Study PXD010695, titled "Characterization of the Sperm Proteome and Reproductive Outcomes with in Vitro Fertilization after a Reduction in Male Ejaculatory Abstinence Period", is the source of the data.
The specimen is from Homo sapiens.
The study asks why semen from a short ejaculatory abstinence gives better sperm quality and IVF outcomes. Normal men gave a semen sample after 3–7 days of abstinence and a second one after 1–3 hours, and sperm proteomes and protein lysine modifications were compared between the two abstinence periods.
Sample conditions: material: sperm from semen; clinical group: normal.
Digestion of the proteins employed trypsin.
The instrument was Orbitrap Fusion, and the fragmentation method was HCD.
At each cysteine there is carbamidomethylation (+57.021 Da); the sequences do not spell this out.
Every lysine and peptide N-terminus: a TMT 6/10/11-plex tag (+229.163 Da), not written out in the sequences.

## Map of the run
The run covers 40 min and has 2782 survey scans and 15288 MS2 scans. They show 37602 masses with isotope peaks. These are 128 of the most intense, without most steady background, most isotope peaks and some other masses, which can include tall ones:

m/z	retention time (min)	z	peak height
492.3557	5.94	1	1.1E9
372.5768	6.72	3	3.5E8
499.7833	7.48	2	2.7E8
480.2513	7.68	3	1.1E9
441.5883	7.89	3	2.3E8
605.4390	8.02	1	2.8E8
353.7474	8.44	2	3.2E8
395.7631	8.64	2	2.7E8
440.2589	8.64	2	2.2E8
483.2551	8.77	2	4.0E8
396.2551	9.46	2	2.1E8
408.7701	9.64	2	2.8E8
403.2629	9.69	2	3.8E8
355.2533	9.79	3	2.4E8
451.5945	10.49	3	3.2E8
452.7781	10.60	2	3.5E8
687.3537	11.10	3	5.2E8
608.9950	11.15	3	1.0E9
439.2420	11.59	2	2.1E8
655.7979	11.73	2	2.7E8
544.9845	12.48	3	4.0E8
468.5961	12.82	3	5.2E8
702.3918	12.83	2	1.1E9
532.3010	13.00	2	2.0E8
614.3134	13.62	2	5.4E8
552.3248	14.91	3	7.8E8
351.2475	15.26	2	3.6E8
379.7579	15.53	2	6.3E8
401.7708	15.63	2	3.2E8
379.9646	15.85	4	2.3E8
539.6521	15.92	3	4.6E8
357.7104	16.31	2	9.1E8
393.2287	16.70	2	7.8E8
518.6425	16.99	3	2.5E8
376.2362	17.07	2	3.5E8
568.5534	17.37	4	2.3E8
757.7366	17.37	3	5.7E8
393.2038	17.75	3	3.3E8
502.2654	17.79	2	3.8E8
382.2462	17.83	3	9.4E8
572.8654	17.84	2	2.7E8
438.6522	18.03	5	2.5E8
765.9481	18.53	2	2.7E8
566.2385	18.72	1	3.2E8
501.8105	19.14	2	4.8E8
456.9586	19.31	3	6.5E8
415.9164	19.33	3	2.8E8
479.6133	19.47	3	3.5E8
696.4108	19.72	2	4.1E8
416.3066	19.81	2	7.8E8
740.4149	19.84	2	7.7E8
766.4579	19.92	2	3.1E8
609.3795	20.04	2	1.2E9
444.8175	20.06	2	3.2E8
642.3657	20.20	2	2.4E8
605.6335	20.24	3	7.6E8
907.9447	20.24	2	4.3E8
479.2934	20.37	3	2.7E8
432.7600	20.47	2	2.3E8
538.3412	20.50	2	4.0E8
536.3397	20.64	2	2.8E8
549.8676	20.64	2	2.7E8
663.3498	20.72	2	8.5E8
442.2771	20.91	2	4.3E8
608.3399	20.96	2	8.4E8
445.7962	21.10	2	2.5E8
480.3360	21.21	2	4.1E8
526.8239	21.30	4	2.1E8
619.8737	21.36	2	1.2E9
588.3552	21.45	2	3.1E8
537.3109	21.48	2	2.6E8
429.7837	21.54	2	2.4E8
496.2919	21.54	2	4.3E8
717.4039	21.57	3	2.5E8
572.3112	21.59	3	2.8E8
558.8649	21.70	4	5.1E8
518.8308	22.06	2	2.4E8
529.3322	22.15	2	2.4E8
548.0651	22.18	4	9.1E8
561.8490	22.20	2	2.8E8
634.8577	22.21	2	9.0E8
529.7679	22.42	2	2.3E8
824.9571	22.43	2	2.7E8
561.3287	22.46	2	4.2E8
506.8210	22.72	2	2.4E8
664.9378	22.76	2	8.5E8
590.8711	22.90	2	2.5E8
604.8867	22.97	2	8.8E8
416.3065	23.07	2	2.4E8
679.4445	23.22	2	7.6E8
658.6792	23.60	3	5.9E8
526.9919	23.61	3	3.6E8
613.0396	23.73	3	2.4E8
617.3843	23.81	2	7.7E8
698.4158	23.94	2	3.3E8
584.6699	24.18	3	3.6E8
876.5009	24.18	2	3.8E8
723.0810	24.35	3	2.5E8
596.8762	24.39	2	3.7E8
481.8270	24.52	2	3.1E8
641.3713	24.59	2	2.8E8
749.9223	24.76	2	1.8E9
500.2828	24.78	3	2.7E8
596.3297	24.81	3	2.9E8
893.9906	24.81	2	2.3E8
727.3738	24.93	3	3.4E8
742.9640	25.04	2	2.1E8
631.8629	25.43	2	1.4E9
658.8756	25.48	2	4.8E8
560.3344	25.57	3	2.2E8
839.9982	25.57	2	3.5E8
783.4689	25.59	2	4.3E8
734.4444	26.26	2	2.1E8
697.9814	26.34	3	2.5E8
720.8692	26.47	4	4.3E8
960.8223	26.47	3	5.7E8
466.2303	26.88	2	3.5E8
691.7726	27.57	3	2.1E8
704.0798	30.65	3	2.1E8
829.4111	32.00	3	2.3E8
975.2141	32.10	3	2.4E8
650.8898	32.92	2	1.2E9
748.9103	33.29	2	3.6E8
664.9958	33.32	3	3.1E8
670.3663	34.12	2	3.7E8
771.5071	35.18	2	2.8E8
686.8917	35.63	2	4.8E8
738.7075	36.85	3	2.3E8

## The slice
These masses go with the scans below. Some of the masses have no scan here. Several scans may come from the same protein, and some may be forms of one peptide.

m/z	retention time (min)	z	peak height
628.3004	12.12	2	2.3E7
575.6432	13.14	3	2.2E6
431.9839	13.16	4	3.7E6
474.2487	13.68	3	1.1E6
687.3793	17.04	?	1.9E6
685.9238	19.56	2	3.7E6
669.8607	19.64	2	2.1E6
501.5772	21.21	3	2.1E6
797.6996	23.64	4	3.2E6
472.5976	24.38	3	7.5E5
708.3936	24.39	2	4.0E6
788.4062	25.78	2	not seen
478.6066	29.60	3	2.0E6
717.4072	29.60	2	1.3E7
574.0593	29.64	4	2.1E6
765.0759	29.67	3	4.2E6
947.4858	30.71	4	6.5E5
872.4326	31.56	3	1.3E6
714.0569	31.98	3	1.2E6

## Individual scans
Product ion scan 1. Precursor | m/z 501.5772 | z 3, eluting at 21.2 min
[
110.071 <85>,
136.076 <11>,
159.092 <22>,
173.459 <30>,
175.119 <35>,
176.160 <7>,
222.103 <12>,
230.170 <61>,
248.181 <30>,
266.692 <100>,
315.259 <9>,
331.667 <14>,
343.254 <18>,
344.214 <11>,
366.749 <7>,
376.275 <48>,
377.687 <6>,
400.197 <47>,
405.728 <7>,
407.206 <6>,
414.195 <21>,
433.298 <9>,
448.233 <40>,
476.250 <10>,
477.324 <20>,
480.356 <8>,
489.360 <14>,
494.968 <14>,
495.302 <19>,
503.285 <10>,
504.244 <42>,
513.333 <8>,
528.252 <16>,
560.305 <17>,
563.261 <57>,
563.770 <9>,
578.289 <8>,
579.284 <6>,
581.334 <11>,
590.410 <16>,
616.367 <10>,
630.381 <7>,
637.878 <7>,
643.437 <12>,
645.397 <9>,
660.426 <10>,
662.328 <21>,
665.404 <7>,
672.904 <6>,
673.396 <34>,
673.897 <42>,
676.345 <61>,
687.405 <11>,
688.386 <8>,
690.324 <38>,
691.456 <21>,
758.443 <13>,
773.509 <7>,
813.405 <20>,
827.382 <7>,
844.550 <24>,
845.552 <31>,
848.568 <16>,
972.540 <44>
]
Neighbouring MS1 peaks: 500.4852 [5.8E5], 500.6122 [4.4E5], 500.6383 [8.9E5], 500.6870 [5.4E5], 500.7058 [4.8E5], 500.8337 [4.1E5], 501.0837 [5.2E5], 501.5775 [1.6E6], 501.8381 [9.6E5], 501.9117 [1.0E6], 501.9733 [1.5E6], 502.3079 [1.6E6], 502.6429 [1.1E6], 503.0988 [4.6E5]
Putative peptide: NCWHLDAAMR (prob. 0.99)
Fragment assignments:
110.071  imm H
230.170  cleaved tag
676.345  y6
563.261  y5
504.244  b2
448.233  y4
690.324  b3
175.119  y1
159.092  imm W
414.195  b4²⁺
662.328  a3
813.405  y7
528.252  b6²⁺
344.214  b1
476.250  a2
563.770  b7²⁺
827.382  b4
407.206  y7²⁺

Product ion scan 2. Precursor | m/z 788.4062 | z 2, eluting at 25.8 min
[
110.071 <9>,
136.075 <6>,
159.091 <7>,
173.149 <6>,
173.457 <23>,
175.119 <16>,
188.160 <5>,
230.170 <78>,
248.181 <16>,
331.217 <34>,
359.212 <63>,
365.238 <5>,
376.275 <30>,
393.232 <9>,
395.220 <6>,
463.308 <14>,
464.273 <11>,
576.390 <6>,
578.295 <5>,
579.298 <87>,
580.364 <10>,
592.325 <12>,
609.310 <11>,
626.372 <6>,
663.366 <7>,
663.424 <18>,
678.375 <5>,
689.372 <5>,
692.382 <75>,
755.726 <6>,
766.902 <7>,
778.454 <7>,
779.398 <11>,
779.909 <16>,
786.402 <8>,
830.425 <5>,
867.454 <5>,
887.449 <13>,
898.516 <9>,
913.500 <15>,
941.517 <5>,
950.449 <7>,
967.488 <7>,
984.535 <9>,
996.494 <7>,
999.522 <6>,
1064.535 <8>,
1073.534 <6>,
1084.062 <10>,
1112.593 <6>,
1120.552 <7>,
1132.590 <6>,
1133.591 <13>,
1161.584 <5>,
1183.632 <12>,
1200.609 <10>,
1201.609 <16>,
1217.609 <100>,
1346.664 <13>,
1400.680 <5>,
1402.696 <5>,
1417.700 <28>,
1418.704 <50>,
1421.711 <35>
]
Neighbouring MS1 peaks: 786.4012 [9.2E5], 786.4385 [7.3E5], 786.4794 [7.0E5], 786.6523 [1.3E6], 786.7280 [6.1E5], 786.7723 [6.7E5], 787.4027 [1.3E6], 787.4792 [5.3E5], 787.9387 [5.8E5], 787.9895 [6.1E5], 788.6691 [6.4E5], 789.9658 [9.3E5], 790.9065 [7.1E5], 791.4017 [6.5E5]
Putative peptide: EPGLCTWQSLR (prob. 0.90)
Fragment assignments:
1217.609  y10
230.170  cleaved tag
359.212  b1
331.217  a1
175.119  y1
887.449  b6
609.310  y10²⁺
779.398  parent-H2O²⁺
786.402  b5
950.449  y7
159.091  imm W
1120.552  y9
1073.534  b7
626.372  b4
689.372  y5
Apparently also in the isolation window: SFDIPPPPMDEKHPYYNSISK, 4+, precursor 788.17. Ions: y1 376.275, y2 463.308, b2 464.273, y3 576.390, b3 579.298, y4 663.424, b4 692.382

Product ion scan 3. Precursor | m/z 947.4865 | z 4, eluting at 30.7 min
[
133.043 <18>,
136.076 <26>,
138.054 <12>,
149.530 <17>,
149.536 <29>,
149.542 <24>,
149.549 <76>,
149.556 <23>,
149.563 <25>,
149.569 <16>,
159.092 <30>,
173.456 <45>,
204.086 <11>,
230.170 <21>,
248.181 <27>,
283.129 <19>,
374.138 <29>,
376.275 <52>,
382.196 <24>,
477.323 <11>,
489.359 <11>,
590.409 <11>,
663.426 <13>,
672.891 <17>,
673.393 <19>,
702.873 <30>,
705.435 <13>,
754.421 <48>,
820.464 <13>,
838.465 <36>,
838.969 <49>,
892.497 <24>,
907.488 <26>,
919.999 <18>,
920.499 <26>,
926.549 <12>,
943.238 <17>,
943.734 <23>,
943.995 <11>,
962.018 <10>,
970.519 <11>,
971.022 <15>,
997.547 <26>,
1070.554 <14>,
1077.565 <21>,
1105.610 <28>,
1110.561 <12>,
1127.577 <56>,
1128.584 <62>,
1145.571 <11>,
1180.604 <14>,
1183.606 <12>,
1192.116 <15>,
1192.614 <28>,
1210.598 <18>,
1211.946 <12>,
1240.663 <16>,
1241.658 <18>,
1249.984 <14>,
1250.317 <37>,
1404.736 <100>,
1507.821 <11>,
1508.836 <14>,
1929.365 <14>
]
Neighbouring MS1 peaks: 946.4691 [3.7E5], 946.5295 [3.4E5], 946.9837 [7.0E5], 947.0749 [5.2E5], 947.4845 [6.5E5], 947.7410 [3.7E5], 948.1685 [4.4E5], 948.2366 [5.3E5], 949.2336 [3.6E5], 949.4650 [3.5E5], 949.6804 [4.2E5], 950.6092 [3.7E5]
Putative peptide: EKQMLAQGYPAYTTSCAWLGYSDDTLK selected as M+2 (prob. 0.99)
Fragment assignments:
1128.584  y8 13C
1127.577  y8
376.275  y1
838.969  b11²⁺ 13C
754.421  b9²⁺
838.465  b11²⁺
159.092  imm W
136.076  imm Y
920.499  b12²⁺ 13C
907.488  y6
230.170  cleaved tag
673.393  b8²⁺ 13C
133.043  imm C(cam)
919.999  b12²⁺
1241.658  y9 13C
672.891  b8²⁺
1240.663  y9
971.022  b13²⁺ 13C
1070.554  y7
1508.836  b9 13C
820.464  y5
705.435  y4
1110.561  y8-NH3
970.519  b13²⁺
590.409  y3
489.359  y2
1507.821  b9
962.018  b13-NH3²⁺

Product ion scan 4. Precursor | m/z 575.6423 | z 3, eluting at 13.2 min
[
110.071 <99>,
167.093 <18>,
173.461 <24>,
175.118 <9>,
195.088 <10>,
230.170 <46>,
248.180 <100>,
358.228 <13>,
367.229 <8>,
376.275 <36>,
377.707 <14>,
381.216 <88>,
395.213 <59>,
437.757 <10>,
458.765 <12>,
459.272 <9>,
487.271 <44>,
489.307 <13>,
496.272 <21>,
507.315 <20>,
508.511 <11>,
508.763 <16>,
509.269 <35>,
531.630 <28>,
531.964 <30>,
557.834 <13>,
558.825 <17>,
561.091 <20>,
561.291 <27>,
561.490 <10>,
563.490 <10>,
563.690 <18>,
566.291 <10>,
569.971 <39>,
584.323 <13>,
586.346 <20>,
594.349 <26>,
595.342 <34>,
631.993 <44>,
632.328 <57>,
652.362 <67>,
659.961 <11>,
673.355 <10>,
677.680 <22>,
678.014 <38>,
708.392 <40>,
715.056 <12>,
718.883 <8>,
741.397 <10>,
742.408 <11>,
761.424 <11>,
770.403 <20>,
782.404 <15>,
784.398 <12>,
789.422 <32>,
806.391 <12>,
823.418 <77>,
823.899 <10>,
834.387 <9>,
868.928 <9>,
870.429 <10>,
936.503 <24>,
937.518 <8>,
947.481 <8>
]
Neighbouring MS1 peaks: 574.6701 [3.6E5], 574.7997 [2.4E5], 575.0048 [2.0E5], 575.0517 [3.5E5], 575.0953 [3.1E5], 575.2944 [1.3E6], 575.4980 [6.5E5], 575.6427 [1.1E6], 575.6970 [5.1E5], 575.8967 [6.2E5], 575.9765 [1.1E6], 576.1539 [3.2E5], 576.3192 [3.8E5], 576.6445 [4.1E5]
Putative peptide: HEVGHIDNSMK (prob. 0.99)
Fragment assignments:
110.071  imm H
823.418  y5
652.362  b4
395.213  b5²⁺
230.170  cleaved tag
708.392  y4
569.971  parent-NH3³⁺
376.275  y1
509.269  b7²⁺
595.342  b3
789.422  b5
594.349  y3
936.503  y6
496.272  b2
507.315  y2
489.307  y2-H2O
806.391  y5-NH3
761.424  a5
566.291  b8²⁺
367.229  b1

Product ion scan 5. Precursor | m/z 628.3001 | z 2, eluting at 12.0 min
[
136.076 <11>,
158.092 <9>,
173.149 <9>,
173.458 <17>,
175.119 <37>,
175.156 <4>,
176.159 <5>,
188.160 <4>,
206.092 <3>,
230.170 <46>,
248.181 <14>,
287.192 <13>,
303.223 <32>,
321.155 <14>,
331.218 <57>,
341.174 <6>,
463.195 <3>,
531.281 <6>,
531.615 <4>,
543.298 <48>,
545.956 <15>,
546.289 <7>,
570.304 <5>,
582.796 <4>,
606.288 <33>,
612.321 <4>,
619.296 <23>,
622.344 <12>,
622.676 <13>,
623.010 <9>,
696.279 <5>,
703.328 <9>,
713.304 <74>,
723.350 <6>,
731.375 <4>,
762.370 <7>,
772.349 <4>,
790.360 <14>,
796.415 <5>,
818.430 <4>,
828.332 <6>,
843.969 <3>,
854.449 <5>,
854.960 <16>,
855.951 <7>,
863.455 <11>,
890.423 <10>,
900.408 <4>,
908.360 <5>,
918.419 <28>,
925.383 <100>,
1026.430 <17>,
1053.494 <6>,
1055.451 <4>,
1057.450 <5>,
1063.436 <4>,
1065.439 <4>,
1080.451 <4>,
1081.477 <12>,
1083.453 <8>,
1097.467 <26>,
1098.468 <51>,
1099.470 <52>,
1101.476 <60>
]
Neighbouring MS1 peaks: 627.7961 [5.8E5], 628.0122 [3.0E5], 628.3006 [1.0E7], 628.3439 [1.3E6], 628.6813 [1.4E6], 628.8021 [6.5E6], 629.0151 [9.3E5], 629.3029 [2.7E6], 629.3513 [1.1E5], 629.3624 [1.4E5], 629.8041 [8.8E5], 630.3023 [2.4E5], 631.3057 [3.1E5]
Putative peptide: TPN(+0.98)CSQYR (prob. 0.99)
Fragment assignments:
925.383  y7
713.304  y5
331.218  b1
543.298  b3
230.170  cleaved tag
175.119  y1
303.223  a1
918.419  b6
619.296  parent-H2O²⁺
790.360  b5
321.155  y2-NH3
1081.477  b7
136.076  imm Y
890.423  a6
703.328  b4
158.092  y1-NH3
762.370  a5
828.332  y6
1053.494  a7
908.360  y7-NH3
696.279  y5-NH3
900.408  b6-H2O
772.349  b5-H2O
463.195  y7²⁺

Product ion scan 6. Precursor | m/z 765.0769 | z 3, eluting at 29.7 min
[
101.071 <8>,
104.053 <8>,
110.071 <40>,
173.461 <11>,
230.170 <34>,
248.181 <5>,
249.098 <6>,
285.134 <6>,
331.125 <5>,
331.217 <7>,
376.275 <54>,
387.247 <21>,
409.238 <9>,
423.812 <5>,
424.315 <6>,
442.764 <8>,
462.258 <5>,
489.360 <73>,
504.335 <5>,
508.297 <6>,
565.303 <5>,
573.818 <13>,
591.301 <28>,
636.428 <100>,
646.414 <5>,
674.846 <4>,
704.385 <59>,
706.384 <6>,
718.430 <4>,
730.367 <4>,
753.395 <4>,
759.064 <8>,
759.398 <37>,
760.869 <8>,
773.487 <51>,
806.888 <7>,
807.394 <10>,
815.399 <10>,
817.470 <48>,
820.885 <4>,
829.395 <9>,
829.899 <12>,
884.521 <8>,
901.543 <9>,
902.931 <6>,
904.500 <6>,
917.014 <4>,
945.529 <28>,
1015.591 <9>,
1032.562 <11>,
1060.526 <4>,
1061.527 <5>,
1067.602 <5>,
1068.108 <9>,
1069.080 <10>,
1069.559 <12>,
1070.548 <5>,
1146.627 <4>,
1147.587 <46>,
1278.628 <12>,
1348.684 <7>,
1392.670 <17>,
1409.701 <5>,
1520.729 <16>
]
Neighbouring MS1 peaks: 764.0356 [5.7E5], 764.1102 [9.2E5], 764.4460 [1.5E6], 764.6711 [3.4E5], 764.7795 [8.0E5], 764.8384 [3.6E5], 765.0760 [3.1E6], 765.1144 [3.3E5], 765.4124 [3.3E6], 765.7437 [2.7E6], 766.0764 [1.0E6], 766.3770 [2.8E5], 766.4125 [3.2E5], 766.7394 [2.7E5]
Putative peptide: TMELLQSDMNQHFLK (prob. 0.99)
Fragment assignments:
636.428  y3
489.360  y2
704.385  b4
376.275  y1
773.487  y4
817.470  b5
1147.587  b8
110.071  imm H
759.398  parent-NH3³⁺
230.170  cleaved tag
945.529  b6
591.301  b3
387.247  y4²⁺
1392.670  b10
1520.729  b11
573.818  y7²⁺
1278.628  b9
829.899  b12²⁺ 13C
1032.562  b7
901.543  y5
1015.591  y6
829.395  b12²⁺
101.071  imm Q
442.764  y5-NH3²⁺
884.521  y5-NH3
759.064  parent-H2O³⁺
104.053  imm M
331.217  b1
1348.684  y9
508.297  y6²⁺
285.134  internal-HF
902.931  b13²⁺
565.303  y7-NH3²⁺
331.125  internal-QSD
462.258  b2
674.846  y9²⁺
730.367  y10-NH3²⁺
1146.627  y7
820.885  b12-NH3²⁺

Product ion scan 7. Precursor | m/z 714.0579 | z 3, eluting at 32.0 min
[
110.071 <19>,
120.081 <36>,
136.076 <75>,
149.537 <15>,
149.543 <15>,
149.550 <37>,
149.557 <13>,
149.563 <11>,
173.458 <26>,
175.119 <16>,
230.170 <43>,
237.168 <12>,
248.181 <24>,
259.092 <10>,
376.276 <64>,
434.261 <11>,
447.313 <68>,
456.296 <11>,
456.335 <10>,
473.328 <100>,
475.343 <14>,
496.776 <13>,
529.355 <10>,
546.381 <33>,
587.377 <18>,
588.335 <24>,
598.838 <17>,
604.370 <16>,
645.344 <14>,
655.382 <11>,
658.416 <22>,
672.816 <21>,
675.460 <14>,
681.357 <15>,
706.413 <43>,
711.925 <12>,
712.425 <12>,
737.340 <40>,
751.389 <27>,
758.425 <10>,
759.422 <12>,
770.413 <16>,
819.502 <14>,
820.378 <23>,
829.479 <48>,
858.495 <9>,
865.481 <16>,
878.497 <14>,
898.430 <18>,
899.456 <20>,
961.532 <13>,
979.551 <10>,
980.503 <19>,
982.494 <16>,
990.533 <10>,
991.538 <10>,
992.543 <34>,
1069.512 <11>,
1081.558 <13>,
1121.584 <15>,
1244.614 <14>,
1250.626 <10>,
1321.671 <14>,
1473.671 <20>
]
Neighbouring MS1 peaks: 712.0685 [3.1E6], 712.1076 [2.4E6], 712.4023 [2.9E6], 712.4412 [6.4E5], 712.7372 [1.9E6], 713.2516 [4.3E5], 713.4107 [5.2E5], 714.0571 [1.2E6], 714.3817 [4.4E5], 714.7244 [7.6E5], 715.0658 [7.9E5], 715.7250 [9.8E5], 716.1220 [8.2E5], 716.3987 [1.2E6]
Putative peptide: LIMAGNYEEALCVAK (prob. 0.99)
Fragment assignments:
136.076  imm Y
447.313  y2
376.276  y1
829.479  b6
706.413  y4
230.170  cleaved tag
992.543  b7
546.381  y3
658.416  b4
899.456  y14²⁺
587.377  b3
1121.584  b8
1321.671  b10
819.502  y5
529.355  y3-NH3
1250.626  b9
456.335  b2

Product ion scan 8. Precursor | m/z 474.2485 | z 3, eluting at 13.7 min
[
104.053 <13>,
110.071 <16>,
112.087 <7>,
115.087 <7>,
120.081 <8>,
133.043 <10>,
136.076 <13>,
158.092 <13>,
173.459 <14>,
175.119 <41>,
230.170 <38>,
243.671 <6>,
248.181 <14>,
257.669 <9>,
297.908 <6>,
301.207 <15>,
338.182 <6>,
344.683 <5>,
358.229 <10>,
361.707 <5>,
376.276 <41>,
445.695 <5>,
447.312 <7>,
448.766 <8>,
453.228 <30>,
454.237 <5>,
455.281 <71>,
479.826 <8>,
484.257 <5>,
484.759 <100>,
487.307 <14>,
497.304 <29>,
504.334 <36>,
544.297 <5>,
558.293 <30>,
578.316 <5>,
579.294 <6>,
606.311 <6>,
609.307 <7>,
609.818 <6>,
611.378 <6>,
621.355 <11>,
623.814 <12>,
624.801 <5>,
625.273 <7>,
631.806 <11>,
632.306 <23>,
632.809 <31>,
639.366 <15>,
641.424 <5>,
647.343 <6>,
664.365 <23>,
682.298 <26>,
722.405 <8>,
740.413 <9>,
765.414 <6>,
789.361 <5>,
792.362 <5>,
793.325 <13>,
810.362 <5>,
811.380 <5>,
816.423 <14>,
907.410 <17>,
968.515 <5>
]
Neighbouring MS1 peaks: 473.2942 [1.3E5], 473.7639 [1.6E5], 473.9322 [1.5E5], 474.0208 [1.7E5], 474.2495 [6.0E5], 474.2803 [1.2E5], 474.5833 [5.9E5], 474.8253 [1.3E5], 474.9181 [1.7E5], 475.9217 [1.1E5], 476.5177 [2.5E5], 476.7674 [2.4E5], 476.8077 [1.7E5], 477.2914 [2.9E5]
Putative peptide: QRPQGGDFMR (prob. 0.99)
Fragment assignments:
484.759  b7²⁺
175.119  y1
230.170  cleaved tag
453.228  y3
558.293  b8²⁺
497.304  b2-NH3
682.298  y6
907.410  y8
793.325  y7-NH3
158.092  y1-NH3
104.053  imm M
623.814  b9²⁺
358.229  b1
257.669  b2²⁺
120.081  imm F
625.273  y5
112.087  imm R-NH3
611.378  b3
810.362  y7
445.695  y8-NH3²⁺
968.515  b7
361.707  b4-NH3²⁺

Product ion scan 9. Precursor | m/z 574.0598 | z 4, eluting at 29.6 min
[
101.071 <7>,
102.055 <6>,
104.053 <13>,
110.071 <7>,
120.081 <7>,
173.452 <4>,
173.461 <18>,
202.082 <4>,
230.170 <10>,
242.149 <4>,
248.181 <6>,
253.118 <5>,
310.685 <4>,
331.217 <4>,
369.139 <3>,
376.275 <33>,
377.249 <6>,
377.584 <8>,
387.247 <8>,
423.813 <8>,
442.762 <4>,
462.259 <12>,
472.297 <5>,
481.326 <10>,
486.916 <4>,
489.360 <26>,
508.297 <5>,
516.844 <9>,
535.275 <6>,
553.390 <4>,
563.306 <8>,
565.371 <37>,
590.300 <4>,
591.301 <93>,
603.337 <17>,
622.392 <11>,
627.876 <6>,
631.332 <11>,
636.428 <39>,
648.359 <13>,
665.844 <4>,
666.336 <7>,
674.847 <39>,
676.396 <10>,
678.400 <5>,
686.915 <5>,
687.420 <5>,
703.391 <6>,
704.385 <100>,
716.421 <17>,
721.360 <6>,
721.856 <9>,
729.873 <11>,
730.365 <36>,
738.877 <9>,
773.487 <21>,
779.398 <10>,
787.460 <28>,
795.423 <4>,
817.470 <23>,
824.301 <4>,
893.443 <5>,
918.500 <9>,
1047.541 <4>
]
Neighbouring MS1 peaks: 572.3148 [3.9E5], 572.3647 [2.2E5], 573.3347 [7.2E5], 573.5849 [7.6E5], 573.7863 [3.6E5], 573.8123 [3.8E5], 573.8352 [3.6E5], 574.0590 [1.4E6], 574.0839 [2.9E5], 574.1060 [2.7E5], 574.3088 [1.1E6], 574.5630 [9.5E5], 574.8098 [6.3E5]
Same neutral mass as scan 6, at another charge and at about the same time. Shared peaks include scan 6's b5, y1, y2, y3, y4, y4²⁺, y6²⁺ and y9²⁺.
Putative peptide: TMELLQSDMNQHFLK (prob. 0.99)
Fragment assignments:
704.385  b4
591.301  b3
636.428  y3
674.847  y9²⁺
730.365  y10-NH3²⁺
376.275  y1
489.360  y2
817.470  b5
773.487  y4
104.053  imm M
462.259  b2
729.873  y10-H2O²⁺
631.332  y8²⁺
230.170  cleaved tag
738.877  y10²⁺
387.247  y4²⁺
563.306  a3
120.081  imm F
101.071  imm Q
110.071  imm H
666.336  y9-NH3²⁺
102.055  imm E
508.297  y6²⁺
442.762  y5-NH3²⁺
331.217  b1
242.149  internal-LQ
795.423  y11²⁺
665.844  y9-H2O²⁺
Apparently also in the isolation window: LEMIAMENPADLKK, 4+, precursor 573.34. Ions: b2 472.297, b3 603.337, b4 716.421, b5 787.460, b6 918.500, b7 1047.541

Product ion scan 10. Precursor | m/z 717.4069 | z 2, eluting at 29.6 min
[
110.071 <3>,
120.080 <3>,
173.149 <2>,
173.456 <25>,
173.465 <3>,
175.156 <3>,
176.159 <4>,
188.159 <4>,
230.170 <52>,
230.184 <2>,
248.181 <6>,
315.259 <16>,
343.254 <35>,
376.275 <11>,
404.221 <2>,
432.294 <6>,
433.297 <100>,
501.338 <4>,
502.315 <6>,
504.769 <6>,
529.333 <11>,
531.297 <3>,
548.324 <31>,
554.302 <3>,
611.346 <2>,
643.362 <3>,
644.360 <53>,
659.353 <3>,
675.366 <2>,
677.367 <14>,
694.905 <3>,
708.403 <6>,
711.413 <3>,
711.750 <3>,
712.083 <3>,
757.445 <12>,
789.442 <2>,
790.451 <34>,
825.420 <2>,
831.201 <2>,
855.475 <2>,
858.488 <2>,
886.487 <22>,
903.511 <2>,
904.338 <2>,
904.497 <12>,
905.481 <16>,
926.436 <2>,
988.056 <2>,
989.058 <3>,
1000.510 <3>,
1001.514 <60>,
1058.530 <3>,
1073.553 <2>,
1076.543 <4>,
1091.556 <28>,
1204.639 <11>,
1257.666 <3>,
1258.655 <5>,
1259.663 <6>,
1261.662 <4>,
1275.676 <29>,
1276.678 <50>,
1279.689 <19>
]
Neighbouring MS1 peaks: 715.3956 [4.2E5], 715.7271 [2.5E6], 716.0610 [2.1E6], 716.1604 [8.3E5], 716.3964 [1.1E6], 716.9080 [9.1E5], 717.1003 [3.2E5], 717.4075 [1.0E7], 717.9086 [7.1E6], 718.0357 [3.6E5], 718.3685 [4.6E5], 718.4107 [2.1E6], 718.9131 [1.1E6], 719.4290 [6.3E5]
Putative peptide: LWDLEN(+0.98)GK (prob. 0.99)
Fragment assignments:
433.297  y2
1001.514  b6
644.360  b3
230.170  cleaved tag
343.254  b1
790.451  y5
548.324  y3
1091.556  y7
886.487  b5
315.259  a1
905.481  y6
677.367  y4
757.445  b4
376.275  y1
529.333  b2
708.403  parent-H2O²⁺
501.338  a2
531.297  y3-NH3
1058.530  b7
659.353  y4-H2O
858.488  a5
1073.553  y7-H2O

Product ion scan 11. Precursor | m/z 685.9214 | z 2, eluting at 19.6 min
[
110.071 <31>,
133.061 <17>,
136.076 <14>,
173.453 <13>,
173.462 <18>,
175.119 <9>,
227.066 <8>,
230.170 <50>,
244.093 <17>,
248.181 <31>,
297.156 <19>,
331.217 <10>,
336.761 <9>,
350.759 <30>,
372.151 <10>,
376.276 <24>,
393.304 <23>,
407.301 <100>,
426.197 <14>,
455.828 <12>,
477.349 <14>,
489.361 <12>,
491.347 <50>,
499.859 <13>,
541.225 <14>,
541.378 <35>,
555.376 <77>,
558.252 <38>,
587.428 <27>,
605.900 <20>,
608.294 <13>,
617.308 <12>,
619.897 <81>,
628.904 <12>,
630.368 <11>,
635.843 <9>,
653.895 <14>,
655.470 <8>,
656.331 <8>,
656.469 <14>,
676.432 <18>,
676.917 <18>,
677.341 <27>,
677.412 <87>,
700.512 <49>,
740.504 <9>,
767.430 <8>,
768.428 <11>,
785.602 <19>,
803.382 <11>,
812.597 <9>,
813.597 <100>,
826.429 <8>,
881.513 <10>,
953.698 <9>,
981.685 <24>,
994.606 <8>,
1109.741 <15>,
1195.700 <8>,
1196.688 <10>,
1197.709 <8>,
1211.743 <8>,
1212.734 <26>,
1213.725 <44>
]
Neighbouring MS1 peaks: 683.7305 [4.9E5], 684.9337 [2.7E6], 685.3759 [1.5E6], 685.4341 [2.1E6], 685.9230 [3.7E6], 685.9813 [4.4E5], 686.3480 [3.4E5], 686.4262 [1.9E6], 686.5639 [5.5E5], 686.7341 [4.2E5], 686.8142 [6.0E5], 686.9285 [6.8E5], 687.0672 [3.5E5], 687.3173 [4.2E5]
Putative peptide: KLLPAQEN (prob. 0.99)
Fragment assignments:
813.597  b3
677.412  parent-NH3²⁺
619.897  b7²⁺
555.376  b6²⁺
230.170  cleaved tag
491.347  b5²⁺
700.512  b2
558.252  y5
587.428  b1
981.685  b5
785.602  a3
297.156  internal-PAQ
676.917  parent-H2O²⁺
133.061  y1
244.093  y2-H2O
1109.741  b6
541.225  y5-NH3
426.197  internal-PAQE
455.828  b4²⁺
372.151  y3-H2O
953.698  a5

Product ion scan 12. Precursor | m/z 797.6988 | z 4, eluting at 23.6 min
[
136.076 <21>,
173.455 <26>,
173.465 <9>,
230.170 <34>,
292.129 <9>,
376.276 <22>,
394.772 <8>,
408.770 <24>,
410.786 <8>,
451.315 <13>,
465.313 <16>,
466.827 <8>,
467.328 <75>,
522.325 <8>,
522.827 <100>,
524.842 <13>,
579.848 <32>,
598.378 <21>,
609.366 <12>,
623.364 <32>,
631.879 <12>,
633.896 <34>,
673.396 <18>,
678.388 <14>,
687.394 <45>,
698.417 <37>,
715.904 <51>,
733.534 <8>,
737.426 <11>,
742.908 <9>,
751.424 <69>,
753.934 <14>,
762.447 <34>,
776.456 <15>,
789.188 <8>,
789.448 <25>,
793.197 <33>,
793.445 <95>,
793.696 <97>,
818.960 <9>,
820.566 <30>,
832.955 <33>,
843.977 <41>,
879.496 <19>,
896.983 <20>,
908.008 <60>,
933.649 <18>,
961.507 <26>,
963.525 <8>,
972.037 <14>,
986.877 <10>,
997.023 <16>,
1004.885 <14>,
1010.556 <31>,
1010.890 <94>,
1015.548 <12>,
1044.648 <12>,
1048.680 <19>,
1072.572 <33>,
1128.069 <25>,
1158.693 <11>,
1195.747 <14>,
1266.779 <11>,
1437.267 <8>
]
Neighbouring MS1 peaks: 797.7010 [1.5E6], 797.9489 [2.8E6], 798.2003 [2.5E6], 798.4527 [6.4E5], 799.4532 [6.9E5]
Putative peptide: KQTIDNSQGAYQEAFDISKK (prob. 0.99)
Fragment assignments:
522.827  b5²⁺
793.696  parent-NH3⁴⁺ 13C
793.445  parent-NH3⁴⁺
467.328  y4²⁺
751.424  b10²⁺
908.008  y12²⁺
715.904  b9²⁺
687.394  b8²⁺
843.977  y10²⁺
698.417  y8²⁺
633.896  y7²⁺
230.170  cleaved tag
762.447  y9²⁺
832.955  b11²⁺
1072.572  y15²⁺
793.197  parent-H2O⁴⁺
623.364  b7²⁺
579.848  b6²⁺
820.566  y3
961.507  b13²⁺
1128.069  b16²⁺
408.770  b3²⁺
376.276  y1
598.378  y6²⁺
136.076  imm Y
896.983  b12²⁺
879.496  y11²⁺
1048.680  y5
933.649  y4
465.313  b4²⁺
997.023  b14²⁺
678.388  b8-H2O²⁺
753.934  y9-NH3²⁺
972.037  y13²⁺
1195.747  y6
524.842  y5²⁺
1015.548  y14²⁺
1044.648  b5
1266.779  y7
1158.693  b6
292.129  internal-YQ
742.908  b10-NH3²⁺
410.786  y3²⁺
733.534  y2
963.525  y13-NH3²⁺

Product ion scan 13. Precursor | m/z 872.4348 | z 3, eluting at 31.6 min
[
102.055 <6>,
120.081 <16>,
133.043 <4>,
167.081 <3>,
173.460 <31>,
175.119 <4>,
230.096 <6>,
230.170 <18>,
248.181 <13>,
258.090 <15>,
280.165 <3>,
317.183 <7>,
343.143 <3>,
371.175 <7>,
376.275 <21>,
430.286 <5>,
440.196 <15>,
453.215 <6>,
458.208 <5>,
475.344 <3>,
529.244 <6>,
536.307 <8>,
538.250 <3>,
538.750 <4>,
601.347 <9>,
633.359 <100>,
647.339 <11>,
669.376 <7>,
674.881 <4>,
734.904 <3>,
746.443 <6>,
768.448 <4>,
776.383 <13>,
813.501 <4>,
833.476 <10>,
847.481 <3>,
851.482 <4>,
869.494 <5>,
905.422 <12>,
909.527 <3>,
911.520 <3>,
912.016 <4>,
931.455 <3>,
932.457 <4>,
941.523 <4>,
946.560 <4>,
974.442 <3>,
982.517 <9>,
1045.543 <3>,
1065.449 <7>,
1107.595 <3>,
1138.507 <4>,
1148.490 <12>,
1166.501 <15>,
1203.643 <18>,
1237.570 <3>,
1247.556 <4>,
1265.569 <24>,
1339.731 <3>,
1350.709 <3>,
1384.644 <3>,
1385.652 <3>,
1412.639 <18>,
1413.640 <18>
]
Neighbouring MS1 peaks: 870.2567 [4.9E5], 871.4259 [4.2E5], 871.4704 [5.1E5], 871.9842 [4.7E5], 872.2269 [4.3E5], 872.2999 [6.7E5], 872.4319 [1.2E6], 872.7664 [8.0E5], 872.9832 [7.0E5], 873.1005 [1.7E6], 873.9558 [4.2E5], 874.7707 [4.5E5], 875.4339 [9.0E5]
Putative peptide: TVGCEECTVFPCLSIPCK (prob. 0.99)
Fragment assignments:
633.359  y3
1265.569  b9
376.275  y1
230.170  cleaved tag
1413.640  b10 13C
1412.639  b10
1203.643  y8
120.081  imm F
1166.501  b8
258.090  internal-PC
776.383  b5
1148.490  b8-H2O
905.422  b6
647.339  b4
833.476  y5
536.307  y2
317.183  y3²⁺
371.175  internal-PCL
1065.449  b7
746.443  y4
102.055  imm E
230.096  internal-PC-CO
430.286  b2
458.208  internal-PCLS
946.560  y6
1247.556  b9-H2O
133.043  imm C(cam)
1138.507  a8
1350.709  y9
1385.652  a10 13C
1237.570  a9
1384.644  a10

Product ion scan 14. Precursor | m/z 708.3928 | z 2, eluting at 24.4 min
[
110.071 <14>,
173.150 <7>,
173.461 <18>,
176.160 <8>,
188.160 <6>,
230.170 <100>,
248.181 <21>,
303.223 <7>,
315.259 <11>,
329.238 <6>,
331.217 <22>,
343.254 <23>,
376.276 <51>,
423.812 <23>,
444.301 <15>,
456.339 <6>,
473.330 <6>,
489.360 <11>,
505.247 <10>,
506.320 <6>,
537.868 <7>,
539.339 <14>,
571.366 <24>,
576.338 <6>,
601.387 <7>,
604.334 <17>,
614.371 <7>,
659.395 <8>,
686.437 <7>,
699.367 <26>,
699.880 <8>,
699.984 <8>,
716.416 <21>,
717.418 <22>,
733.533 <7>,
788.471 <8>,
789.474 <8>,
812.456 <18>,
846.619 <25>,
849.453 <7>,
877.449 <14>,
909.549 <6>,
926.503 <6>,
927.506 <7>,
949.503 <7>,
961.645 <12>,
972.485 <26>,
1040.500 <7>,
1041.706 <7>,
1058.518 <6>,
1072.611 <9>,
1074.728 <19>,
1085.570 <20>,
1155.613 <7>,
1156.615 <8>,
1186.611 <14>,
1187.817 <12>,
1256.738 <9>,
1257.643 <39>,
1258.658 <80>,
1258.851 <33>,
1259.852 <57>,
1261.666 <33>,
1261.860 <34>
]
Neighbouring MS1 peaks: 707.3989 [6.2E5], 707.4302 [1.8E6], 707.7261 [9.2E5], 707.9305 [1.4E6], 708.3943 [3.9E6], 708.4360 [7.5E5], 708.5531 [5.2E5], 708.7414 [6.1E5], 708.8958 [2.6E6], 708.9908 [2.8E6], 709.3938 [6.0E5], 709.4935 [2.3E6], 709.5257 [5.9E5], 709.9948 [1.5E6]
Putative peptide: TLCLCYK (prob. 0.99)
Fragment assignments:
230.170  cleaved tag
376.276  y1
699.367  y3
972.485  y5
717.418  b4
331.217  b1
1085.570  y6
812.456  y4
604.334  b3
444.301  b2
877.449  b5
539.339  y2
699.880  parent-NH3²⁺
849.453  a5
303.223  a1
1040.500  b6
576.338  a3

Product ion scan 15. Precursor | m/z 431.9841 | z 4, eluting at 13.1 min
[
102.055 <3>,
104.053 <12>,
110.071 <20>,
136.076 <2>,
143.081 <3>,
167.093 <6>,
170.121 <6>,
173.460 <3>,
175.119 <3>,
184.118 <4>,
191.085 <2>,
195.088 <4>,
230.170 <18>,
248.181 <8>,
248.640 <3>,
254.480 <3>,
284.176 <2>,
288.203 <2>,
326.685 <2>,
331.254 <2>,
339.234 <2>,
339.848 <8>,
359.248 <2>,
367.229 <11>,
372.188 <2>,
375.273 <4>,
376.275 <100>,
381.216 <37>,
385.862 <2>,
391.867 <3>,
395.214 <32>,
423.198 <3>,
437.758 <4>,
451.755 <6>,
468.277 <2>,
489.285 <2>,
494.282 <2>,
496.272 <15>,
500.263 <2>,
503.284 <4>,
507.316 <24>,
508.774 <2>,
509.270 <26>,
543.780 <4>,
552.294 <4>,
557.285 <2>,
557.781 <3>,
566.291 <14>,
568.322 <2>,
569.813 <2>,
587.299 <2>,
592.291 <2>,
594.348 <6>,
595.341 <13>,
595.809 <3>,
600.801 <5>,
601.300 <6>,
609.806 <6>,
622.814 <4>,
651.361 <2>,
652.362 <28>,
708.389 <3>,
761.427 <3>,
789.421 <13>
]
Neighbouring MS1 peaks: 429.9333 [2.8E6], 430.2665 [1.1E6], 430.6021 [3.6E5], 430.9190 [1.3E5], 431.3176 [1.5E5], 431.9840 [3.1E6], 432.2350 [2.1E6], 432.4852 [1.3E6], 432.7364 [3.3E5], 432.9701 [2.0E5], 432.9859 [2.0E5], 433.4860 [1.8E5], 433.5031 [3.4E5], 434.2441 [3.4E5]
Same neutral mass as scan 4, in a different charge state and at about the same time. Recurring here: that scan's b5, b5²⁺, b7²⁺, b8²⁺, y1, y2, y3 and y4.
Putative peptide: HEVGHIDNSMK (prob. 0.99)
Fragment assignments:
376.275  y1
395.214  b5²⁺
652.362  b4
509.270  b7²⁺
507.316  y2
110.071  imm H
230.170  cleaved tag
496.272  b2
566.291  b8²⁺
595.341  b3
789.421  b5
104.053  imm M
367.229  b1
339.848  b7³⁺
167.093  internal-GH-CO
594.348  y3
451.755  b6²⁺
609.806  b9²⁺
601.300  b9-H2O²⁺ 13C
600.801  b9-H2O²⁺
195.088  internal-GH
184.118  b1²⁺
423.198  internal-EVGH
761.427  a5
248.640  b2²⁺
708.389  y4
557.781  b8-NH3²⁺
102.055  imm E
339.234  a1
557.285  b8-H2O²⁺
359.248  y1-NH3
500.263  b7-H2O²⁺
468.277  a2
326.685  b4²⁺

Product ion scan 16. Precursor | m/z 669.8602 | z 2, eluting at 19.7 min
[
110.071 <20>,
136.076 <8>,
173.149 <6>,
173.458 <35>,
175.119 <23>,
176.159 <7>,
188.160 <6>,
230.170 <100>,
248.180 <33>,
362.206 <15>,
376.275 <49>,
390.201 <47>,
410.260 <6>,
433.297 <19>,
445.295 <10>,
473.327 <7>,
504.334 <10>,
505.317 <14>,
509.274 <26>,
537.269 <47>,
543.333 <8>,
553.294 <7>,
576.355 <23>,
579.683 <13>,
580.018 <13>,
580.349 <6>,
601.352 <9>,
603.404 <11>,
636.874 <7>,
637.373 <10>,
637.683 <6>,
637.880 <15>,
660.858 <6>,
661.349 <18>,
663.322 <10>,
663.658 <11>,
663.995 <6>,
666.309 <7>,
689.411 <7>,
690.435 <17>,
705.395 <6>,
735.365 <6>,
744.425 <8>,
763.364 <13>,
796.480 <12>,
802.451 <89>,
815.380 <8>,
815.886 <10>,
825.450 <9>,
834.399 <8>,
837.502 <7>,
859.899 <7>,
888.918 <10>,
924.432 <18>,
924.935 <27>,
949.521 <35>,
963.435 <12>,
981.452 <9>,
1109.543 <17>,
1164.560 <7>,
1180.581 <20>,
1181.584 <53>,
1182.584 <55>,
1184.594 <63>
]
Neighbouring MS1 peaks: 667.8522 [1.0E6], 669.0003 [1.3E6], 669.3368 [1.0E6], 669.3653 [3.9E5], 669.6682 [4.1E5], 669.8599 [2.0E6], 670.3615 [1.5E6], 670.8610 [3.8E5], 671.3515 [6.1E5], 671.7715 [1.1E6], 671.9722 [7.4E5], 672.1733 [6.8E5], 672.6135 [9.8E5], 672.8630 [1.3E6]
Putative peptide: CFPEAEK (prob. 0.99)
Fragment assignments:
230.170  cleaved tag
802.451  y5
376.275  y1
537.269  b2
390.201  b1
949.521  y6
509.274  a2
576.355  y3
661.349  parent-NH3²⁺
362.206  a1
505.317  y2
763.364  b4
963.435  b6
834.399  b5
735.365  a4
660.858  parent-H2O²⁺
705.395  y4

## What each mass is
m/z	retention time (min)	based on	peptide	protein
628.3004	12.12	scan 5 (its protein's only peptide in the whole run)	TPN(+0.98)CSQYR	SPINK2 (rests on one peptide)
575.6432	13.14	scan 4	HEVGHIDNSMK	ERGIC1
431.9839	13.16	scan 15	HEVGHIDNSMK	ERGIC1
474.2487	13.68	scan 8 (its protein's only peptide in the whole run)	QRPQGGDFMR	NPC1 (rests on one peptide)
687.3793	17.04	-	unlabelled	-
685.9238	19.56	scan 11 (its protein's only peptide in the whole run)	KLLPAQEN	ENOSF1 (rests on one peptide)
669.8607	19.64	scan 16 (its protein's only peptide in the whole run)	CFPEAEK	DNAI7 (rests on one peptide)
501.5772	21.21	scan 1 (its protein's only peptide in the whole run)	NCWHLDAAMR	CSK (rests on one peptide)
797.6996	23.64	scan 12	KQTIDNSQGAYQEAFDISKK	YWHAQ
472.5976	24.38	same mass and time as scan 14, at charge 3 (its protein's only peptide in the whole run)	TLCLCYK	ATP8B1 (rests on one peptide)
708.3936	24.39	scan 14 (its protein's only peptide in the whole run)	TLCLCYK	ATP8B1 (rests on one peptide)
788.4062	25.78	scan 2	EPGLCTWQSLR	TIMP1
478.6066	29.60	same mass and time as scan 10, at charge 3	LWDLEN(+0.98)GK	SKIC8
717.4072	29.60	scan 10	LWDLEN(+0.98)GK	SKIC8
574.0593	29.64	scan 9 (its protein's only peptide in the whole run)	TMELLQSDMNQHFLK	EFCAB14 (rests on one peptide)
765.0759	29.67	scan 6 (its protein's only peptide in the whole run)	TMELLQSDMNQHFLK	EFCAB14 (rests on one peptide)
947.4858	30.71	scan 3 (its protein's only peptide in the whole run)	EKQMLAQGYPAYTTSCAWLGYSDDTLK selected as M+2	ENOSF1 (rests on one peptide)
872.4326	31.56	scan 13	TVGCEECTVFPCLSIPCK	TIMP1
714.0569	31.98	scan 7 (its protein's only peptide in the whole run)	LIMAGNYEEALCVAK	MTR (rests on one peptide)

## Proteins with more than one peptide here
- Scans 2 and 13: 2 peptides of Metalloproteinase inhibitor 1 (TIMP1, P01033). These scans cover residues 144-161 and 193-203 of its 207 residues.
- Scans 3 and 11: 2 peptides of Mitochondrial enolase superfamily member 1 (ENOSF1, Q7L5Y1). These scans cover residues 179-205 and 436-443 of its 443 residues.